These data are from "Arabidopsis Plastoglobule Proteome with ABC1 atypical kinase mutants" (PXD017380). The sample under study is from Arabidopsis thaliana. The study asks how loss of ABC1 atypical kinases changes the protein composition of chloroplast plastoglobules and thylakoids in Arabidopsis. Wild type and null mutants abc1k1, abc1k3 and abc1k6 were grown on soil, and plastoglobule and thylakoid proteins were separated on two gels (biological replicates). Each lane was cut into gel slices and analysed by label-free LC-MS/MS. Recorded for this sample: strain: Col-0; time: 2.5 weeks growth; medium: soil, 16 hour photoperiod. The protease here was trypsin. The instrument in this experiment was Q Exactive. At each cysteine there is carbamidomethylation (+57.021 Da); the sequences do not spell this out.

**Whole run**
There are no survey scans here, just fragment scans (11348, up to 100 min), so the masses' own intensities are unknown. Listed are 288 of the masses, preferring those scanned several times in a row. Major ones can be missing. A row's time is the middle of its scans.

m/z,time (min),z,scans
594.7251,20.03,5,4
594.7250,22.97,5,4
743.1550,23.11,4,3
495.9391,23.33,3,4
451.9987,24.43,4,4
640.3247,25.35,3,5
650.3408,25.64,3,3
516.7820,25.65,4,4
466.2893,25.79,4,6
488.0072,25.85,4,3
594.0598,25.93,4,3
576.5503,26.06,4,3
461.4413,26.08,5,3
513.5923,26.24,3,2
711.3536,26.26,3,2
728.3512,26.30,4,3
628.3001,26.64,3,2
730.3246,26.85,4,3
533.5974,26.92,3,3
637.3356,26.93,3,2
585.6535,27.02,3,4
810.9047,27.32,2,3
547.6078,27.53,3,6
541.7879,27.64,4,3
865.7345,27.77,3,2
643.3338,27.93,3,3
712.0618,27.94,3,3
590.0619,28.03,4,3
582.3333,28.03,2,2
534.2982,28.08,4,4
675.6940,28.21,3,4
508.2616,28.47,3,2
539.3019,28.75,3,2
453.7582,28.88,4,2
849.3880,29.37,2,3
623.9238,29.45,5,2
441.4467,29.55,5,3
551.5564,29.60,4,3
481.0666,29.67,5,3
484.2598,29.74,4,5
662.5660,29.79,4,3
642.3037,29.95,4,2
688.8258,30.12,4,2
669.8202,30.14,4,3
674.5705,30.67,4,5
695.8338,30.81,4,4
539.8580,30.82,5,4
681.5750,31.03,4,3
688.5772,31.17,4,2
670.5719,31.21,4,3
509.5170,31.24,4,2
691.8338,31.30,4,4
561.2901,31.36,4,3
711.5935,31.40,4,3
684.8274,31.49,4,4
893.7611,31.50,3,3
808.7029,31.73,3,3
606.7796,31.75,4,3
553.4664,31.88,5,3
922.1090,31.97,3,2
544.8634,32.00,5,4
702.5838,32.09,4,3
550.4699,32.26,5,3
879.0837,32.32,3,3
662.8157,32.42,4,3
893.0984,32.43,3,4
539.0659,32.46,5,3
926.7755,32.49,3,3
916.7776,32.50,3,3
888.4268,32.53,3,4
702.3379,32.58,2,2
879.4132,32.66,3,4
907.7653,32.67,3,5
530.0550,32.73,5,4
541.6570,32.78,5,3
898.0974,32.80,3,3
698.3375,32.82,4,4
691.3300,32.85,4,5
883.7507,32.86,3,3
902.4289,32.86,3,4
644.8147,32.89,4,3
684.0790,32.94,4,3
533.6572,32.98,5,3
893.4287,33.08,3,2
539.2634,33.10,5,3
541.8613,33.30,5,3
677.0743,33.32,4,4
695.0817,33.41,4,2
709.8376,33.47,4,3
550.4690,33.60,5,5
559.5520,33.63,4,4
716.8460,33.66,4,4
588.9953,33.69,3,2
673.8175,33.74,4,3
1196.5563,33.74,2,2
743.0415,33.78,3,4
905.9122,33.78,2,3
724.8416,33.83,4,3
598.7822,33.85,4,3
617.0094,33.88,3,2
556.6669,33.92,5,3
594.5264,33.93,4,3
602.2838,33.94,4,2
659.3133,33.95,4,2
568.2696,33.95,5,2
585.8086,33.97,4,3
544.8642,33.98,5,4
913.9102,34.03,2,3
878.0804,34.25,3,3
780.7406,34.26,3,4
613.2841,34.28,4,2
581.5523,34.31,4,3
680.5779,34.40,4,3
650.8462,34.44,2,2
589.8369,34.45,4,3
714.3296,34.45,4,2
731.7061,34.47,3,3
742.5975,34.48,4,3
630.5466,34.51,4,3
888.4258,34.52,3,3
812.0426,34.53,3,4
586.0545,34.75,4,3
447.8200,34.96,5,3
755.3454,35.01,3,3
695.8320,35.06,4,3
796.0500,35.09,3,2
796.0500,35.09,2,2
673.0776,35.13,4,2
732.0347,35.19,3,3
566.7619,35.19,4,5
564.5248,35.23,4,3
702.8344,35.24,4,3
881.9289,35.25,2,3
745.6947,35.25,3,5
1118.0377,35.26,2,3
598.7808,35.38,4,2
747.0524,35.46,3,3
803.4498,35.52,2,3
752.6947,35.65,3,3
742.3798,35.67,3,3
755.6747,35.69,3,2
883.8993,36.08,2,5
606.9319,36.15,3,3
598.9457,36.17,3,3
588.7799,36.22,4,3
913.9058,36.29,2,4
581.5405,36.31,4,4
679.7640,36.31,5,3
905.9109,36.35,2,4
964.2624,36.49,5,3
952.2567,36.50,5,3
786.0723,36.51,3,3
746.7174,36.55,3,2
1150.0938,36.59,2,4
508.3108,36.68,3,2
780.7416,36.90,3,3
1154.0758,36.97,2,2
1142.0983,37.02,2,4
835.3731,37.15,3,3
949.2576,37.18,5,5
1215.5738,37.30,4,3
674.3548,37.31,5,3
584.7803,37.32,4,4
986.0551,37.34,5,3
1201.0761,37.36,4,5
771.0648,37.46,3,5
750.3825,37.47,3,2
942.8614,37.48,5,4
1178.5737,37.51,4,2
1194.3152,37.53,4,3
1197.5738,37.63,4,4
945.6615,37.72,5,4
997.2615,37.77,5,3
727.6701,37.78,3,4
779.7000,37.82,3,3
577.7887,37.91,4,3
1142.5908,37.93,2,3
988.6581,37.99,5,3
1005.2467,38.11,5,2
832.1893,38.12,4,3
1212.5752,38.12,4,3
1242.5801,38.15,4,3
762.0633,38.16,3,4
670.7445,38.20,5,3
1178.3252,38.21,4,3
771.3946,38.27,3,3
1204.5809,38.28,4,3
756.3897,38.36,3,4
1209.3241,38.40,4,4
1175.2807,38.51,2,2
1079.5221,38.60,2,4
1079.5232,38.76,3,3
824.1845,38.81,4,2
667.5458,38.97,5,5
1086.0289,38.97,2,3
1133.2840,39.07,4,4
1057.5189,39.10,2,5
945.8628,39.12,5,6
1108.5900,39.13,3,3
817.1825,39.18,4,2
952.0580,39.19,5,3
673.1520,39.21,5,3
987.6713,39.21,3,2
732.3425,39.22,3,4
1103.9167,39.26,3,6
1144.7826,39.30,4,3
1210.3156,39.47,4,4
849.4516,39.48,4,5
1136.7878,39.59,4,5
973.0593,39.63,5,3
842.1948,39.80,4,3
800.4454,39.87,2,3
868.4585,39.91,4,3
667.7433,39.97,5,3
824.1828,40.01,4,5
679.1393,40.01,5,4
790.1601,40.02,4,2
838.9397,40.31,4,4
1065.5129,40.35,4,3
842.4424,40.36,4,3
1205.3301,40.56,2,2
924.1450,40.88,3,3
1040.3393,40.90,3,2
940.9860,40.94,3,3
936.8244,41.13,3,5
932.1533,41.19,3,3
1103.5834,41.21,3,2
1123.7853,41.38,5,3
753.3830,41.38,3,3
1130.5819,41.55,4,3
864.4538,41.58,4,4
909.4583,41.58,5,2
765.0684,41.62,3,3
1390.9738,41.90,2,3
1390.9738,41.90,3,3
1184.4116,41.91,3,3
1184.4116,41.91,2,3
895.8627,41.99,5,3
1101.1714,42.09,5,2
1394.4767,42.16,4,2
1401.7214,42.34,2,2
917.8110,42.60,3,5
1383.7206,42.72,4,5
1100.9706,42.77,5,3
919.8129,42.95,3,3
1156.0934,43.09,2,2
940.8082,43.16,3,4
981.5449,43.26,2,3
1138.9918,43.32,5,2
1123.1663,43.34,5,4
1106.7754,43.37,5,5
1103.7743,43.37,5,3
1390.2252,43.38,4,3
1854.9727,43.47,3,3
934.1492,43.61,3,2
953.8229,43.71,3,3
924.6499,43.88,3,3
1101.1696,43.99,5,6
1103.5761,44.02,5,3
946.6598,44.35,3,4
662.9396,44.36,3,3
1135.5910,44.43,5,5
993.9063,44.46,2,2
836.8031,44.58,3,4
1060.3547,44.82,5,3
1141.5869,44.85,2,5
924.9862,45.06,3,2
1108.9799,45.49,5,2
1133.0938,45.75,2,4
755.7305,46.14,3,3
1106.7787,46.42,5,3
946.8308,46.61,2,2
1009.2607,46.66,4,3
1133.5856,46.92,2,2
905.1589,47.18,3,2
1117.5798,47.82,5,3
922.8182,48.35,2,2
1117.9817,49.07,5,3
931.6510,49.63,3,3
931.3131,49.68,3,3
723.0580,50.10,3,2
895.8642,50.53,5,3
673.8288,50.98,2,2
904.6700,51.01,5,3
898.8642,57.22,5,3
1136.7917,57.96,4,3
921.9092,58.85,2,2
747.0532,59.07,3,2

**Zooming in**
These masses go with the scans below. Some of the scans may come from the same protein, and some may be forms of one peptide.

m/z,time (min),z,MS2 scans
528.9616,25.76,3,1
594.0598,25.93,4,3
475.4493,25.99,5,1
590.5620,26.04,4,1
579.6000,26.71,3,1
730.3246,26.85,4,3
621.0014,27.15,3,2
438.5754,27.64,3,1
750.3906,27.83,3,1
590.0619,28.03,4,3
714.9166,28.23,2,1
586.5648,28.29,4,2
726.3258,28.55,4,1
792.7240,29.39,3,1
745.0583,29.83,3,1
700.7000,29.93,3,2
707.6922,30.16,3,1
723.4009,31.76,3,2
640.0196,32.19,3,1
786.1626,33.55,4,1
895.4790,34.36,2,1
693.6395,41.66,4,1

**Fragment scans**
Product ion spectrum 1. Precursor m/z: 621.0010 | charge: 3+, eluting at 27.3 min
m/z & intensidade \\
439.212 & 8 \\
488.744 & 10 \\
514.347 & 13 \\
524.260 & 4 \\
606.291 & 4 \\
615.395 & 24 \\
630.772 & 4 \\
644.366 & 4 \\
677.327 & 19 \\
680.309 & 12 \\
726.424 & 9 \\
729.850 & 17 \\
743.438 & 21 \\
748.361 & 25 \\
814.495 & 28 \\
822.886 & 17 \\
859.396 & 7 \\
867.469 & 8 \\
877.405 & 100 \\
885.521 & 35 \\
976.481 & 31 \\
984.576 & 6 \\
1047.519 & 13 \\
Peptide call: KSQDFAAEVAAQTAAKPK
Chance of being right: 90%
From: Polyprotein of EF-Ts, chloroplastic (PETs, Q9SZD6)
Peak labels: 743.438 y7 | 885.521 y9 | 984.576 y10 | 606.291 b5 | 677.327 b6 | 748.361 b7 | 877.405 b8 | 439.212 b8²⁺ | 976.481 b9 | 488.744 b9²⁺ | 1047.519 b10 | 524.260 b10²⁺ | 726.424 y7-NH3 | 859.396 b8-H2O

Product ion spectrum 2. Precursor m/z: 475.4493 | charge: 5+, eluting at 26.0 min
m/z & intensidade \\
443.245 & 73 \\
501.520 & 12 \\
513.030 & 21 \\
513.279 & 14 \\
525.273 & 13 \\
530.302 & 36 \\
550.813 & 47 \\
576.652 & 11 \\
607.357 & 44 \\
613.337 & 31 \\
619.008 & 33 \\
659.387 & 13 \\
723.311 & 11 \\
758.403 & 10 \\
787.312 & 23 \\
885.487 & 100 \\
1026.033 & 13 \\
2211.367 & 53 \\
Peptide call: EIEM[+15.9949]QREDLLSKPENIREK
Chance of being right: 90%
From: Polyprotein of EF-Ts, chloroplastic (PETs, Q9SZD6)
Peak labels: 659.387 y5 | 885.487 y7 | 443.245 y7²⁺ | 550.813 y9²⁺ | 607.357 y10²⁺ | 619.008 y15³⁺ | 513.279 int(ENIR)

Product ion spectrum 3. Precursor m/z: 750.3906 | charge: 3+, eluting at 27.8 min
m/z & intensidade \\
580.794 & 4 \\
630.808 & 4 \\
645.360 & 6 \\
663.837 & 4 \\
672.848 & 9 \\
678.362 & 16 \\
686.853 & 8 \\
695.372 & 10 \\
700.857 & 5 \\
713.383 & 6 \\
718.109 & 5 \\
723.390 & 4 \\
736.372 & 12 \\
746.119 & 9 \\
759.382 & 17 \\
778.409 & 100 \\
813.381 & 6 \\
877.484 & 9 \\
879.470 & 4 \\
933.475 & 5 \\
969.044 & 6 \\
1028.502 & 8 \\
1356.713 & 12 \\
Peptide call: KSEM[+15.9949]PAVKNEELVPGATFTGK
Chance of being right: 60%
From: Polyprotein of EF-Ts, chloroplastic (PETs, Q9SZD6), if the peptide is right
Peak labels: 778.409 y8 | 877.484 y9 | 879.470 y17²⁺ | 759.382 b7 | 686.853 b12²⁺ | 736.372 b13²⁺ | 672.848 y13-H2O²⁺ | 695.372 b7-CH4SO

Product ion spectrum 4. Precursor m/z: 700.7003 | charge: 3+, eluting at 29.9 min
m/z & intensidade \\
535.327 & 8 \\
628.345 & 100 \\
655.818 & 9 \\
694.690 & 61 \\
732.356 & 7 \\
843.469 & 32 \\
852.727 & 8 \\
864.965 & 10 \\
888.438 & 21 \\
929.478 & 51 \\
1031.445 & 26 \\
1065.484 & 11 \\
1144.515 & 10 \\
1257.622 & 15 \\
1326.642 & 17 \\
Peptide call: EIEMQREDLLSKPENIR
Chance of being right: 90%
From: Polyprotein of EF-Ts, chloroplastic (PETs, Q9SZD6)
Peak labels: 628.345 y5 | 843.469 y7 | 535.327 y9²⁺ | 864.965 y14²⁺ | 929.478 y15²⁺ | 1031.445 b8 | 1144.515 b9 | 1257.622 b10 | 1326.642 b11-H2O | 694.690 p-H2O³⁺

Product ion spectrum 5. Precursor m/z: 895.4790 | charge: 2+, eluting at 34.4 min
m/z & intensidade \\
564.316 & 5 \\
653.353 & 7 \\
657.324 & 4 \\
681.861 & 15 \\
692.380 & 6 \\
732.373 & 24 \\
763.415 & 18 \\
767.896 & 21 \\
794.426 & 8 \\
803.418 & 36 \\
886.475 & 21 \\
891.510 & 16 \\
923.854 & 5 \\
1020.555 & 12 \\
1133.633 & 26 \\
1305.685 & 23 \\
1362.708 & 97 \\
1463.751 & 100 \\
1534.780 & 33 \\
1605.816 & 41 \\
Peptide call: ALAATGGDLEKAQEFLR
Chance of being right: 99%
From: Polyprotein of EF-Ts, chloroplastic (PETs, Q9SZD6)
Peak labels: 564.316 y4 | 692.380 y5 | 763.415 y6 | 891.510 y7 | 1020.555 y8 | 1133.633 y9 | 1305.685 y11 | 653.353 y11²⁺ | 1362.708 y12 | 681.861 y12²⁺ | 1463.751 y13 | 732.373 y13²⁺ | 1534.780 y14 | 767.896 y14²⁺ | 1605.816 y15 | 803.418 y15²⁺ | 657.324 b8 | 794.426 y15-H2O²⁺ | 886.475 p-H2O²⁺

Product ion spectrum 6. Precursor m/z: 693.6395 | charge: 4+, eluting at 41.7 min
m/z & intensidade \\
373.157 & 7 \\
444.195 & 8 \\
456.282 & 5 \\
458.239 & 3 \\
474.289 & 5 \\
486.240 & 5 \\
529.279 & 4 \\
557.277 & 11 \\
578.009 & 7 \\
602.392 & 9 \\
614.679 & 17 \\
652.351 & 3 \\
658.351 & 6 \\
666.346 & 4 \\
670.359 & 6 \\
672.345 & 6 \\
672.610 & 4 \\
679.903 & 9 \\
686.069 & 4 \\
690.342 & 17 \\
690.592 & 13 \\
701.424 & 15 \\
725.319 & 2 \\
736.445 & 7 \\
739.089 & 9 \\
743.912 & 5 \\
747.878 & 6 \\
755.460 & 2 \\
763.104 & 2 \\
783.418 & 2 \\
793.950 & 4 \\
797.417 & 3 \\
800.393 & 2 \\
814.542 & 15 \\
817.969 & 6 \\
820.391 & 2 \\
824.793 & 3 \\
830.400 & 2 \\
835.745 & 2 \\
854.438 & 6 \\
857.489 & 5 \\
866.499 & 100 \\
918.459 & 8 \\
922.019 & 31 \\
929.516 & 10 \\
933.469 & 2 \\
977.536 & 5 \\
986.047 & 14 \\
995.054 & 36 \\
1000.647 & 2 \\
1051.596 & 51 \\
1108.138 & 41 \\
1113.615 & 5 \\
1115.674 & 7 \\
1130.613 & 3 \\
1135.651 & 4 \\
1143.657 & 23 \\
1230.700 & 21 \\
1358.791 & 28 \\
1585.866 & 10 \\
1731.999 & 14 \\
Peptide call: LGEWALLEQPYIKDDSVLVKDLVK
Chance of being right: 99%
From: Polyprotein of EF-Ts, chloroplastic (PETs, Q9SZD6)
Peak labels: 474.289 y4 | 602.392 y5 | 814.542 y7 | 1000.647 y9 | 1115.674 y10 | 1230.700 y11 | 1358.791 y12 | 679.903 y12²⁺ | 736.445 y13²⁺ | 817.969 y14²⁺ | 1731.999 y15 | 866.499 y15²⁺ | 578.009 y15³⁺ | 995.054 y17²⁺ | 1051.596 y18²⁺ | 1108.138 y19²⁺ | 739.089 y19³⁺ | 1143.657 y20²⁺ | 824.793 y21³⁺ | 486.240 b4 | 557.277 b5 | 670.359 b6 | 456.282 y4-H2O | 857.489 y15-H2O²⁺ | 922.019 y16-NH3²⁺ | 986.047 y17-H2O²⁺ | 652.351 b6-H2O | 458.239 a4 | 529.279 a5

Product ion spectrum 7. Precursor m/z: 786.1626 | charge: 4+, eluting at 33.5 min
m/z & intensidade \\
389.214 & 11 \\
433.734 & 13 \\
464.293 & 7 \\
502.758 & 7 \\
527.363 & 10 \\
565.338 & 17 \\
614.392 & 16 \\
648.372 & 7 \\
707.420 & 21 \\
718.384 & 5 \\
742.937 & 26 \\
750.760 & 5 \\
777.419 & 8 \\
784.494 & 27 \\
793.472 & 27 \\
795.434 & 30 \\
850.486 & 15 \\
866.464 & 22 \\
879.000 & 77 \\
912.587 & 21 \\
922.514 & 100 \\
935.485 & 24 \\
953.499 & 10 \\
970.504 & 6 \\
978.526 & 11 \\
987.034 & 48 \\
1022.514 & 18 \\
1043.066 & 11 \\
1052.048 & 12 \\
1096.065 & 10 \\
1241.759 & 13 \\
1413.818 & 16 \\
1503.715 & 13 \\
Peptide call: TPAPVVTEASSEESGNTATAESIKGISPALVK
Chance of being right: 98%
From: Polyprotein of EF-Ts, chloroplastic (PETs, Q9SZD6)
Peak labels: 527.363 y5 | 614.392 y6 | 784.494 y8 | 912.587 y9 | 1241.759 y12 | 1413.818 y14 | 707.420 y14²⁺ | 742.937 y15²⁺ | 793.472 y16²⁺ | 850.486 y17²⁺ | 879.000 y18²⁺ | 922.514 y19²⁺ | 987.034 y20²⁺ | 565.338 b6 | 795.434 b8 | 866.464 b9 | 953.499 b10 | 978.526 y20-NH3²⁺ | 648.372 b7-H2O | 777.419 b8-H2O | 935.485 b10-H2O | 1022.514 b11-H2O | 464.293 int(PAPVV)

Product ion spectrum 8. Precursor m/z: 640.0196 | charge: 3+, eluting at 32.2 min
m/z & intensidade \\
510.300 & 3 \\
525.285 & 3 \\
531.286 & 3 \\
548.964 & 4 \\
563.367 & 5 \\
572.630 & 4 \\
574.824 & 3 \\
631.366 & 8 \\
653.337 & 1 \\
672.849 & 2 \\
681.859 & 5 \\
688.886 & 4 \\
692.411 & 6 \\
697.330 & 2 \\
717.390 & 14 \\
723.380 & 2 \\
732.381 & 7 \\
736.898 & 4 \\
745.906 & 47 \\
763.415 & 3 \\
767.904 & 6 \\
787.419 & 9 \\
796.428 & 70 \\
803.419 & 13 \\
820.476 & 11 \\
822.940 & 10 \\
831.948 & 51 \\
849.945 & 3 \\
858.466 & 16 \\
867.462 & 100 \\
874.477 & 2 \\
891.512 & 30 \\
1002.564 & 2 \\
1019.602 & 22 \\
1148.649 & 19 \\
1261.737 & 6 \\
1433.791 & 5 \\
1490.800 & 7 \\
Relative to scan 5, the neutral mass is about 128.09 Da heavier. Moved by the same mass: that scan's y4 to 692.411 (y5 here), y5 to 820.476 (y6 here), y6 to 891.512 (y7 here), y7 to 1019.602 (y8 here), y8 to 1148.649 (y9 here).
Peptide call: ALAATGGDLEKAQEFLRK
Chance of being right: 99%
From: Polyprotein of EF-Ts, chloroplastic (PETs, Q9SZD6)
Peak labels: 563.367 y4 | 692.411 y5 | 820.476 y6 | 891.512 y7 | 1019.602 y8 | 510.300 y8²⁺ | 1148.649 y9 | 574.824 y9²⁺ | 1261.737 y10 | 631.366 y10²⁺ | 688.886 y11²⁺ | 1433.791 y12 | 717.390 y12²⁺ | 1490.800 y13 | 745.906 y13²⁺ | 796.428 y14²⁺ | 831.948 y15²⁺ | 867.462 y16²⁺ | 874.477 y7-NH3 | 1002.564 y8-NH3 | 736.898 y13-H2O²⁺ | 787.419 y14-H2O²⁺ | 822.940 y15-H2O²⁺ | 858.466 y16-H2O²⁺

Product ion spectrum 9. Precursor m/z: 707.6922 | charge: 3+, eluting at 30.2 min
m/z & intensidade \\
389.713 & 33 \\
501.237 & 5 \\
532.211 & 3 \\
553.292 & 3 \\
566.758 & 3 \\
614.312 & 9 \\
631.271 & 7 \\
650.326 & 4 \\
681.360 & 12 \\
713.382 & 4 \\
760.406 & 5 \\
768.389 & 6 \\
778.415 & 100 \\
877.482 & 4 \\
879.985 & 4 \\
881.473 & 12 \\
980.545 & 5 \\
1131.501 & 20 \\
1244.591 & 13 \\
Peptide call: SEM[+15.9949]PAVKNEELVPGATFTGK
Chance of being right: 90%
From: Polyprotein of EF-Ts, chloroplastic (PETs, Q9SZD6)
Peak labels: 681.360 y7 | 778.415 y8 | 389.713 y8²⁺ | 877.482 y9 | 532.211 b5 | 631.271 b6 | 1131.501 b10 | 1244.591 b11 | 760.406 y8-H2O

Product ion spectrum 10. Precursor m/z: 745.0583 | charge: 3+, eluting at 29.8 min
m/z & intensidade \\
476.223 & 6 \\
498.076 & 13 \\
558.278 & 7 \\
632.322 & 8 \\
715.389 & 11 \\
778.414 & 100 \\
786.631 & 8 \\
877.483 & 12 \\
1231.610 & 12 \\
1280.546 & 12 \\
Peptide call: KSEMPAVKNEELVPGATFTGK
Chance of being right: 60%
From: Polyprotein of EF-Ts, chloroplastic (PETs, Q9SZD6), if the peptide is right
Peak labels: 778.414 y8 | 877.483 y9 | 476.223 b4 | 1231.610 y12-NH3

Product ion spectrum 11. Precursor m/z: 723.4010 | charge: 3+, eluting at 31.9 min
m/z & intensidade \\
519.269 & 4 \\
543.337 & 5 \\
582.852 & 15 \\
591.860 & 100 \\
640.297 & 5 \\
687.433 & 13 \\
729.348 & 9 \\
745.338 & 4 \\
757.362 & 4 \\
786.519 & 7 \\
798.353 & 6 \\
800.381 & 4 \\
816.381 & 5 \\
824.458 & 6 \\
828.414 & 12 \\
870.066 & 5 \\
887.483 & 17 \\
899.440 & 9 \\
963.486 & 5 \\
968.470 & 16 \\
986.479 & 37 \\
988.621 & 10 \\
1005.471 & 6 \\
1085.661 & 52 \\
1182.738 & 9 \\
Peptide call: AEEAKEAVASPPTTVVSAALVK
Chance of being right: 90%
From: Polyprotein of EF-Ts, chloroplastic (PETs, Q9SZD6)
Peak labels: 687.433 y7 | 786.519 y8 | 988.621 y10 | 1085.661 y11 | 543.337 y11²⁺ | 591.860 y12²⁺ | 729.348 b7 | 828.414 b8 | 899.440 b9 | 986.479 b10 | 582.852 y12-H2O²⁺ | 640.297 b6-H2O | 968.470 b10-H2O

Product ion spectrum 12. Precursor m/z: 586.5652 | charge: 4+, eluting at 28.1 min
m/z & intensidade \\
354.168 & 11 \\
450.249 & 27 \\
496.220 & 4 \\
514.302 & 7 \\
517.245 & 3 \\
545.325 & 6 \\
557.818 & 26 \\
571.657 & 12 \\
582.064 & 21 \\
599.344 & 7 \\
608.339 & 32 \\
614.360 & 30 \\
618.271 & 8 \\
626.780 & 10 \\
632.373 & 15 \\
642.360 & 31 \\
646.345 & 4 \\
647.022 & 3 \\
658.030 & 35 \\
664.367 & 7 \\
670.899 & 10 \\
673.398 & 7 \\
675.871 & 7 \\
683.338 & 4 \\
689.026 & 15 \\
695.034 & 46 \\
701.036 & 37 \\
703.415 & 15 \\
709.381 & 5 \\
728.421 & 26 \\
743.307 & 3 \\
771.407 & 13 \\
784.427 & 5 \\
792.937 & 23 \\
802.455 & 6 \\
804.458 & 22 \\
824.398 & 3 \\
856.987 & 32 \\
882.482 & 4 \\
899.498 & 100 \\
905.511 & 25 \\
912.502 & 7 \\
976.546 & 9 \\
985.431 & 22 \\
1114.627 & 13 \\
Peptide call: EIEMQKEDLLSKPEQIREK
Chance of being right: 99%
From: Polyprotein of EF-Ts, chloroplastic (PETs, Q9SZD6)
Peak labels: 673.398 y5 | 802.455 y6 | 899.498 y7 | 450.249 y7²⁺ | 514.302 y8²⁺ | 1114.627 y9 | 557.818 y9²⁺ | 614.360 y10²⁺ | 670.899 y11²⁺ | 728.421 y12²⁺ | 792.937 y13²⁺ | 856.987 y14²⁺ | 571.657 y14³⁺ | 658.030 y16³⁺ | 701.036 y17³⁺ | 771.407 b13²⁺ | 784.427 y6-H2O | 882.482 y7-NH3 | 912.502 y15-NH3²⁺ | 354.168 b3-H2O | 985.431 b8-H2O | 582.064 p-H2O⁴⁺ | 517.245 int(EMQK)

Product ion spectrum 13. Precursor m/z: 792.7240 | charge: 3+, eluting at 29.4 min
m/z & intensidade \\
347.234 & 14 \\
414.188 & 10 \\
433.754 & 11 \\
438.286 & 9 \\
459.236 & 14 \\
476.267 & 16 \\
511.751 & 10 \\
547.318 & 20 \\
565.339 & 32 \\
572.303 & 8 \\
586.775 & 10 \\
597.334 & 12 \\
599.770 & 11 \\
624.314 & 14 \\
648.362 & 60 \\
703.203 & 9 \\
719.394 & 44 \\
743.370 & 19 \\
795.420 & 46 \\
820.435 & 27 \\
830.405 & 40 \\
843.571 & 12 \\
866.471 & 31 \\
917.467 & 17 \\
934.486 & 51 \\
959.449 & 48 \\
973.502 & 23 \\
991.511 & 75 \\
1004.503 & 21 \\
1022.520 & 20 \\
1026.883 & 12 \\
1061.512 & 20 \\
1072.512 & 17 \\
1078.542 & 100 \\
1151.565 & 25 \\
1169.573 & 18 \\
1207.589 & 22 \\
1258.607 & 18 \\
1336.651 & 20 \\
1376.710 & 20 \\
Against scan 7, this peptide measures about 765.47 Da lighter. The peaks in common include that scan's b6, b8 and b9.
Peptide call: TPAPVVTEASSEESGNTATAESIK
Chance of being right: 99%
From: Polyprotein of EF-Ts, chloroplastic (PETs, Q9SZD6)
Peak labels: 347.234 y3 | 476.267 y4 | 547.318 y5 | 648.362 y6 | 719.394 y7 | 820.435 y8 | 934.486 y9 | 991.511 y10 | 1078.542 y11 | 1207.589 y12 | 565.339 b6 | 795.420 b8 | 866.471 b9 | 1169.573 b12 | 459.236 y4-NH3 | 917.467 y9-NH3 | 973.502 y10-H2O | 1061.512 y11-NH3 | 1022.520 b11-H2O | 1151.565 b12-H2O

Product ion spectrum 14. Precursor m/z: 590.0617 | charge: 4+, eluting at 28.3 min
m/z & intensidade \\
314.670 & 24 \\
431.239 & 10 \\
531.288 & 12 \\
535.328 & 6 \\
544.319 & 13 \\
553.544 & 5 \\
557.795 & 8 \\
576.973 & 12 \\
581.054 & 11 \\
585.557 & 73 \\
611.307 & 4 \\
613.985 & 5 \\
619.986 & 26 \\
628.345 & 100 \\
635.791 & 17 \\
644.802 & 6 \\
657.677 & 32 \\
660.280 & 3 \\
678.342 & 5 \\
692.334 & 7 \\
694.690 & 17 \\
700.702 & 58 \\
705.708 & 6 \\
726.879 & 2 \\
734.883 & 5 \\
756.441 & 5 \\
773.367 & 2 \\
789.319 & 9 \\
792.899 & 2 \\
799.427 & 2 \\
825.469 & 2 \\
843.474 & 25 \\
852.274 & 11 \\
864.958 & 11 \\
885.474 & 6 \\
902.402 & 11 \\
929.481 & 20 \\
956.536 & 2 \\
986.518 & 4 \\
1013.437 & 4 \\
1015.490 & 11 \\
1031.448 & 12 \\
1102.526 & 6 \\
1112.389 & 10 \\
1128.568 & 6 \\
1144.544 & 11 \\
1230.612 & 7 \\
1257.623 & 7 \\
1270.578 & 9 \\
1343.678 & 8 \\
Relative to scan 4, this peptide measures about 257.14 Da heavier. Shared peaks include scan 4's y5, y7, y9²⁺, y14²⁺ and y15²⁺.
Peptide call: EKEIEMQREDLLSKPENIR
Chance of being right: 99%
From: Polyprotein of EF-Ts, chloroplastic (PETs, Q9SZD6)
Peak labels: 531.288 y4 | 628.345 y5 | 314.670 y5²⁺ | 756.441 y6 | 843.474 y7 | 956.536 y8 | 535.328 y9²⁺ | 799.427 y13²⁺ | 864.958 y14²⁺ | 576.973 y14³⁺ | 929.481 y15²⁺ | 619.986 y15³⁺ | 657.677 y16³⁺ | 700.702 y17³⁺ | 644.802 b10²⁺ | 825.469 y7-H2O | 611.307 b5-H2O | 1270.578 b10-H2O | 635.791 b10-H2O²⁺ | 692.334 b11-H2O²⁺ | 585.557 p-H2O⁴⁺

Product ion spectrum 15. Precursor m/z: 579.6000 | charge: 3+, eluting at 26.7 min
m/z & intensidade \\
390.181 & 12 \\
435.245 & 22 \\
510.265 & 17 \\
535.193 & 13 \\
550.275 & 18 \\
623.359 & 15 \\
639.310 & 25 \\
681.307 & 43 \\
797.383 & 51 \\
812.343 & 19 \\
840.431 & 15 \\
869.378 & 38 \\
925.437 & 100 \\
Peptide call: [-17.0265]-QLREETGAGMMDCKK
Chance of being right: 99%
From: Polyprotein of EF-Ts, chloroplastic (PETs, Q9SZD6)
Peak labels: 435.245 y3 | 550.275 y4 | 681.307 y5 | 812.343 y6 | 869.378 y7 | 510.265 b4 | 639.310 b5 | 797.383 b7 | 925.437 b9 | 390.181 b7-H2O²⁺

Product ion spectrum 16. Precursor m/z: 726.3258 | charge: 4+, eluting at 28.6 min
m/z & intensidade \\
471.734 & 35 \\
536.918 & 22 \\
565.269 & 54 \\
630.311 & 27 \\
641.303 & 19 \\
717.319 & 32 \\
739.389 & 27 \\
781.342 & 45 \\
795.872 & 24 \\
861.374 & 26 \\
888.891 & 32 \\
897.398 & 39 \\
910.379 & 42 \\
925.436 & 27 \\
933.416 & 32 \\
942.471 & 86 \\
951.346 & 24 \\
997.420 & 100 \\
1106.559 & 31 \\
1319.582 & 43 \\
Peptide call: QLREETGAGMMDCKNALSESEGDM[+15.9949]VK
Chance of being right: 90%
From: Polyprotein of EF-Ts, chloroplastic (PETs, Q9SZD6)
Peak labels: 565.269 y5 | 781.342 y7 | 910.379 y8 | 997.420 y9 | 942.471 b9 | 471.734 b9²⁺ | 1319.582 b12 | 861.374 b15²⁺ | 630.311 y6-CH4SO | 933.416 y9-CH4SO | 925.436 b9-NH3

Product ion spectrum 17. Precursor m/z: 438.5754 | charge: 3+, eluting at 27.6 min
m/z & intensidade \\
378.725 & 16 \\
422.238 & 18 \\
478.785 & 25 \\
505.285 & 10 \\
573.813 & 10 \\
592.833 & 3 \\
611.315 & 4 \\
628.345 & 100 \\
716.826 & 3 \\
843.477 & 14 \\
Peptide call: EDLLSKPENIR
Chance of being right: 99%
From: Polyprotein of EF-Ts, chloroplastic (PETs, Q9SZD6)
Peak labels: 628.345 y5 | 378.725 y6²⁺ | 843.477 y7 | 422.238 y7²⁺ | 478.785 y8²⁺ | 592.833 y10²⁺ | 611.315 y5-NH3

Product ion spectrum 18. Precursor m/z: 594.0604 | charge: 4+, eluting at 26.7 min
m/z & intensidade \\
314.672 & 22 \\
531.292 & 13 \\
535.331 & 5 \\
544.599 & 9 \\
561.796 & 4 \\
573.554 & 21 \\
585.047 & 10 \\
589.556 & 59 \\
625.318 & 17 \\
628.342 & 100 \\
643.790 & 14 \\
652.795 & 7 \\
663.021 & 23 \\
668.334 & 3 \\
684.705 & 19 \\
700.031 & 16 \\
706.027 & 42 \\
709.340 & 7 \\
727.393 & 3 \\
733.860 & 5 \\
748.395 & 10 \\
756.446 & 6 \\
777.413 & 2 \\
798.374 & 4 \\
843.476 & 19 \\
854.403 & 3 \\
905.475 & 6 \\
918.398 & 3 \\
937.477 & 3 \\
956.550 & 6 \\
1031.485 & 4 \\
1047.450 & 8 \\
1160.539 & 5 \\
Relative to scan 14, this peptide measures about 15.99 Da heavier. Shared peaks include scan 14's y4, y5, y5²⁺, y6, y7, y8 and y9²⁺. Moved by the same mass, divided by the ion's charge: scan 14's b10²⁺ to 652.795, y15²⁺ to 937.477, y15³⁺ to 625.318, y16³⁺ to 663.021, y17³⁺ to 706.027.
Peptide call: EKEIEM[+15.9949]QREDLLSKPENIR
Chance of being right: 99%
From: Polyprotein of EF-Ts, chloroplastic (PETs, Q9SZD6)
Peak labels: 531.292 y4 | 628.342 y5 | 314.672 y5²⁺ | 756.446 y6 | 843.476 y7 | 956.550 y8 | 535.331 y9²⁺ | 937.477 y15²⁺ | 625.318 y15³⁺ | 663.021 y16³⁺ | 706.027 y17³⁺ | 561.796 y18⁴⁺ | 652.795 b10²⁺ | 709.340 b11²⁺ | 905.475 y15-CH4SO²⁺ | 643.790 b10-H2O²⁺ | 589.556 p-H2O⁴⁺

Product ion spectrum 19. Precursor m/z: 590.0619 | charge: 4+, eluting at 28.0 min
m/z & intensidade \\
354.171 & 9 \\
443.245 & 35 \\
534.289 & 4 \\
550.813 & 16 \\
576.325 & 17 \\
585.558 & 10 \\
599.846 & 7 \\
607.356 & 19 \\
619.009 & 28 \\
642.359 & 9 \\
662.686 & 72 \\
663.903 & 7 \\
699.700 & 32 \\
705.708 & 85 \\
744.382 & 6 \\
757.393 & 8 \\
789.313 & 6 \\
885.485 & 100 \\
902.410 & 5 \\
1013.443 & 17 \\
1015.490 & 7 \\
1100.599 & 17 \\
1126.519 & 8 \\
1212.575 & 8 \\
Against scan 2, the neutral mass is about 15.99 Da lighter. Recurring here: that scan's y7, y7²⁺, y9²⁺, y10²⁺ and y15³⁺.
Peptide call: EIEMQREDLLSKPENIREK
Chance of being right: 90%
From: Polyprotein of EF-Ts, chloroplastic (PETs, Q9SZD6)
Peak labels: 885.485 y7 | 443.245 y7²⁺ | 1100.599 y9 | 550.813 y9²⁺ | 607.356 y10²⁺ | 663.903 y11²⁺ | 576.325 y14³⁺ | 619.009 y15³⁺ | 662.686 y16³⁺ | 705.708 y17³⁺ | 642.359 y5-NH3 | 354.171 b3-H2O | 1013.443 b8-H2O | 1126.519 b9-H2O | 585.558 p-H2O⁴⁺

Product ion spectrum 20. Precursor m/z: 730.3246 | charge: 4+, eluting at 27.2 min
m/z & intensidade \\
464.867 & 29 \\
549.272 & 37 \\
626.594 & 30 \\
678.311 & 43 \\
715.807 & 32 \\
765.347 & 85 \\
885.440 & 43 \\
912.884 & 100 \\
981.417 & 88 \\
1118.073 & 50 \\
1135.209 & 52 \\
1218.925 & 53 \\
Peptide call: QLREETGAGM[+15.9949]M[+15.9949]DCKNALSESEGDMVK
Chance of being right: 60%
From: Polyprotein of EF-Ts, chloroplastic (PETs, Q9SZD6), if the peptide is right
Peak labels: 549.272 y5 | 678.311 y6 | 765.347 y7 | 981.417 y9 | 885.440 b8 | 912.884 b16²⁺

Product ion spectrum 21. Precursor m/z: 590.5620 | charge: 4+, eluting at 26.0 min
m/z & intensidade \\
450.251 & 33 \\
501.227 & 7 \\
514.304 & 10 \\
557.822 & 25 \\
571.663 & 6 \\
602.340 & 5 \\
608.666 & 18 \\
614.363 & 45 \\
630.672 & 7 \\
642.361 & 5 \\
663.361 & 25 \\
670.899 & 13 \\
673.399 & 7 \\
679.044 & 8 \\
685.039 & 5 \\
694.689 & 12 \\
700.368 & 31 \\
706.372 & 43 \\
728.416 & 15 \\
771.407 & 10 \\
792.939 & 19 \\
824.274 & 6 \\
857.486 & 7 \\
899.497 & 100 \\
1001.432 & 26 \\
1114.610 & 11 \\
Against scan 12, the neutral mass is about 15.99 Da heavier. Recurring here: that scan's y8²⁺, y9, y9²⁺, y10²⁺, y11²⁺, y12²⁺, y13²⁺ and y14³⁺. Moved by the same mass, divided by the ion's charge: scan 12's y16³⁺ to 663.361, y17³⁺ to 706.372.
Peptide call: EIEM[+15.9949]QKEDLLSKPEQIREK
Chance of being right: 99%
From: Polyprotein of EF-Ts, chloroplastic (PETs, Q9SZD6)
Peak labels: 673.399 y5 | 899.497 y7 | 450.251 y7²⁺ | 514.304 y8²⁺ | 1114.610 y9 | 557.822 y9²⁺ | 614.363 y10²⁺ | 670.899 y11²⁺ | 728.416 y12²⁺ | 792.939 y13²⁺ | 571.663 y14³⁺ | 663.361 y16³⁺ | 706.372 y17³⁺ | 1001.432 b8-H2O | 501.227 b8-H2O²⁺

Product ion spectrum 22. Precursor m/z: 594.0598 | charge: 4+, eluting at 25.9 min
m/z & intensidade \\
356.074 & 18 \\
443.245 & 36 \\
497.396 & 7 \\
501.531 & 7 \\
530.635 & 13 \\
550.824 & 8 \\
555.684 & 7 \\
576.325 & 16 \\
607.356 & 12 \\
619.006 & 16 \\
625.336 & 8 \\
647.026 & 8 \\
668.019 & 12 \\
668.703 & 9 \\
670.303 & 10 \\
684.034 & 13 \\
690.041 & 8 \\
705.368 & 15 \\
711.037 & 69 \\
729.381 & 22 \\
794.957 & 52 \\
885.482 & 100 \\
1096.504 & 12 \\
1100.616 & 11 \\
Same neutral mass as scan 2, in a different charge state and at about the same time. Shared peaks include scan 2's y7, y7²⁺, y10²⁺ and y15³⁺.
Peptide call: EIEM[+15.9949]QREDLLSKPENIREK
Chance of being right: 90%
From: Polyprotein of EF-Ts, chloroplastic (PETs, Q9SZD6)
Peak labels: 885.482 y7 | 443.245 y7²⁺ | 1100.616 y9 | 607.356 y10²⁺ | 576.325 y14³⁺ | 619.006 y15³⁺ | 668.019 y16³⁺ | 711.037 y17³⁺

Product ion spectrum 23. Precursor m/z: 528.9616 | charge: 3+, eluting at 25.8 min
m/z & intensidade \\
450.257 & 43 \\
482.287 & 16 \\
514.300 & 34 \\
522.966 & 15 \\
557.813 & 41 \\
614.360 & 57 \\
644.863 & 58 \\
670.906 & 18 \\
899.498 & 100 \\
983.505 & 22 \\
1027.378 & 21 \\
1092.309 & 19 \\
Compared with scan 12, this peptide measures about 758.37 Da lighter. The peaks in common include scan 12's y7, y7²⁺, y8²⁺, y9²⁺, y10²⁺ and y11²⁺.
Peptide call: EDLLSKPEQIREK
Chance of being right: 90%
From: Polyprotein of EF-Ts, chloroplastic (PETs, Q9SZD6)
Peak labels: 899.498 y7 | 450.257 y7²⁺ | 514.300 y8²⁺ | 557.813 y9²⁺ | 614.360 y10²⁺ | 670.906 y11²⁺

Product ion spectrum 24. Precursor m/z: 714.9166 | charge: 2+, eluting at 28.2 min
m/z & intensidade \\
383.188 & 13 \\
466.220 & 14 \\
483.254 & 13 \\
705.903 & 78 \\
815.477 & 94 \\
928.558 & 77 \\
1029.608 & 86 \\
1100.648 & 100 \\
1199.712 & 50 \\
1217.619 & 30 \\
Peptide call: QTVATLGENIKVR
Chance of being right: 90%
From: Polyprotein of EF-Ts, chloroplastic (PETs, Q9SZD6)
Peak labels: 815.477 y7 | 928.558 y8 | 1029.608 y9 | 1100.648 y10 | 1199.712 y11 | 383.188 b4-NH3 | 483.254 b5-H2O | 705.903 p-H2O²⁺

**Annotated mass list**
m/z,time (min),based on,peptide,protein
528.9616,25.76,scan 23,EDLLSKPEQIREK,PETs
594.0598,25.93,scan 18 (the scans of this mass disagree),EKEIEM[+15.9949]QREDLLSKPENIR,PETs
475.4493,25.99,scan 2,EIEM[+15.9949]QREDLLSKPENIREK,PETs
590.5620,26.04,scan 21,EIEM[+15.9949]QKEDLLSKPEQIREK,PETs
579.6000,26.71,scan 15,[-17.0265]-QLREETGAGMMDCKK,PETs
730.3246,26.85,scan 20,QLREETGAGM[+15.9949]M[+15.9949]DCKNALSESEGDMVK (uncertain),"PETs, if the peptide is right"
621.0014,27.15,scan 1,KSQDFAAEVAAQTAAKPK,PETs
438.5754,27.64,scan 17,EDLLSKPENIR,PETs
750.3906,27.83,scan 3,KSEM[+15.9949]PAVKNEELVPGATFTGK (uncertain),"PETs, if the peptide is right"
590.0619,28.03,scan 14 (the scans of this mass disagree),EKEIEMQREDLLSKPENIR,PETs
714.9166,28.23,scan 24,QTVATLGENIKVR,PETs
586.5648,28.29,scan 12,EIEMQKEDLLSKPEQIREK,PETs
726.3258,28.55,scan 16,QLREETGAGMMDCKNALSESEGDM[+15.9949]VK,PETs
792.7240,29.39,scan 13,TPAPVVTEASSEESGNTATAESIK,PETs
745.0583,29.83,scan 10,KSEMPAVKNEELVPGATFTGK (uncertain),"PETs, if the peptide is right"
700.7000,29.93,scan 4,EIEMQREDLLSKPENIR,PETs
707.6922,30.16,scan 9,SEM[+15.9949]PAVKNEELVPGATFTGK,PETs
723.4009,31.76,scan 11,AEEAKEAVASPPTTVVSAALVK,PETs
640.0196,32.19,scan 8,ALAATGGDLEKAQEFLRK,PETs
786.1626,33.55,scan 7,TPAPVVTEASSEESGNTATAESIKGISPALVK,PETs
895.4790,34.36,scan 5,ALAATGGDLEKAQEFLR,PETs
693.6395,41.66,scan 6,LGEWALLEQPYIKDDSVLVKDLVK,PETs

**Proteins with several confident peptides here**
- Scans 1, 2, 4, 5, 6, 7, 8, 9, 11, 12, 13, 14, 15, 16, 17, 18, 19, 21, 22, 23 and 24: 17 peptides of Polyprotein of EF-Ts, chloroplastic (PETs, Q9SZD6). These scans cover residues 123-142, 494-551, 640-658, 718-735, 742-796, 876-896 and 906-942 of its 953 residues. Scans 3, 10 and 20 may belong here too.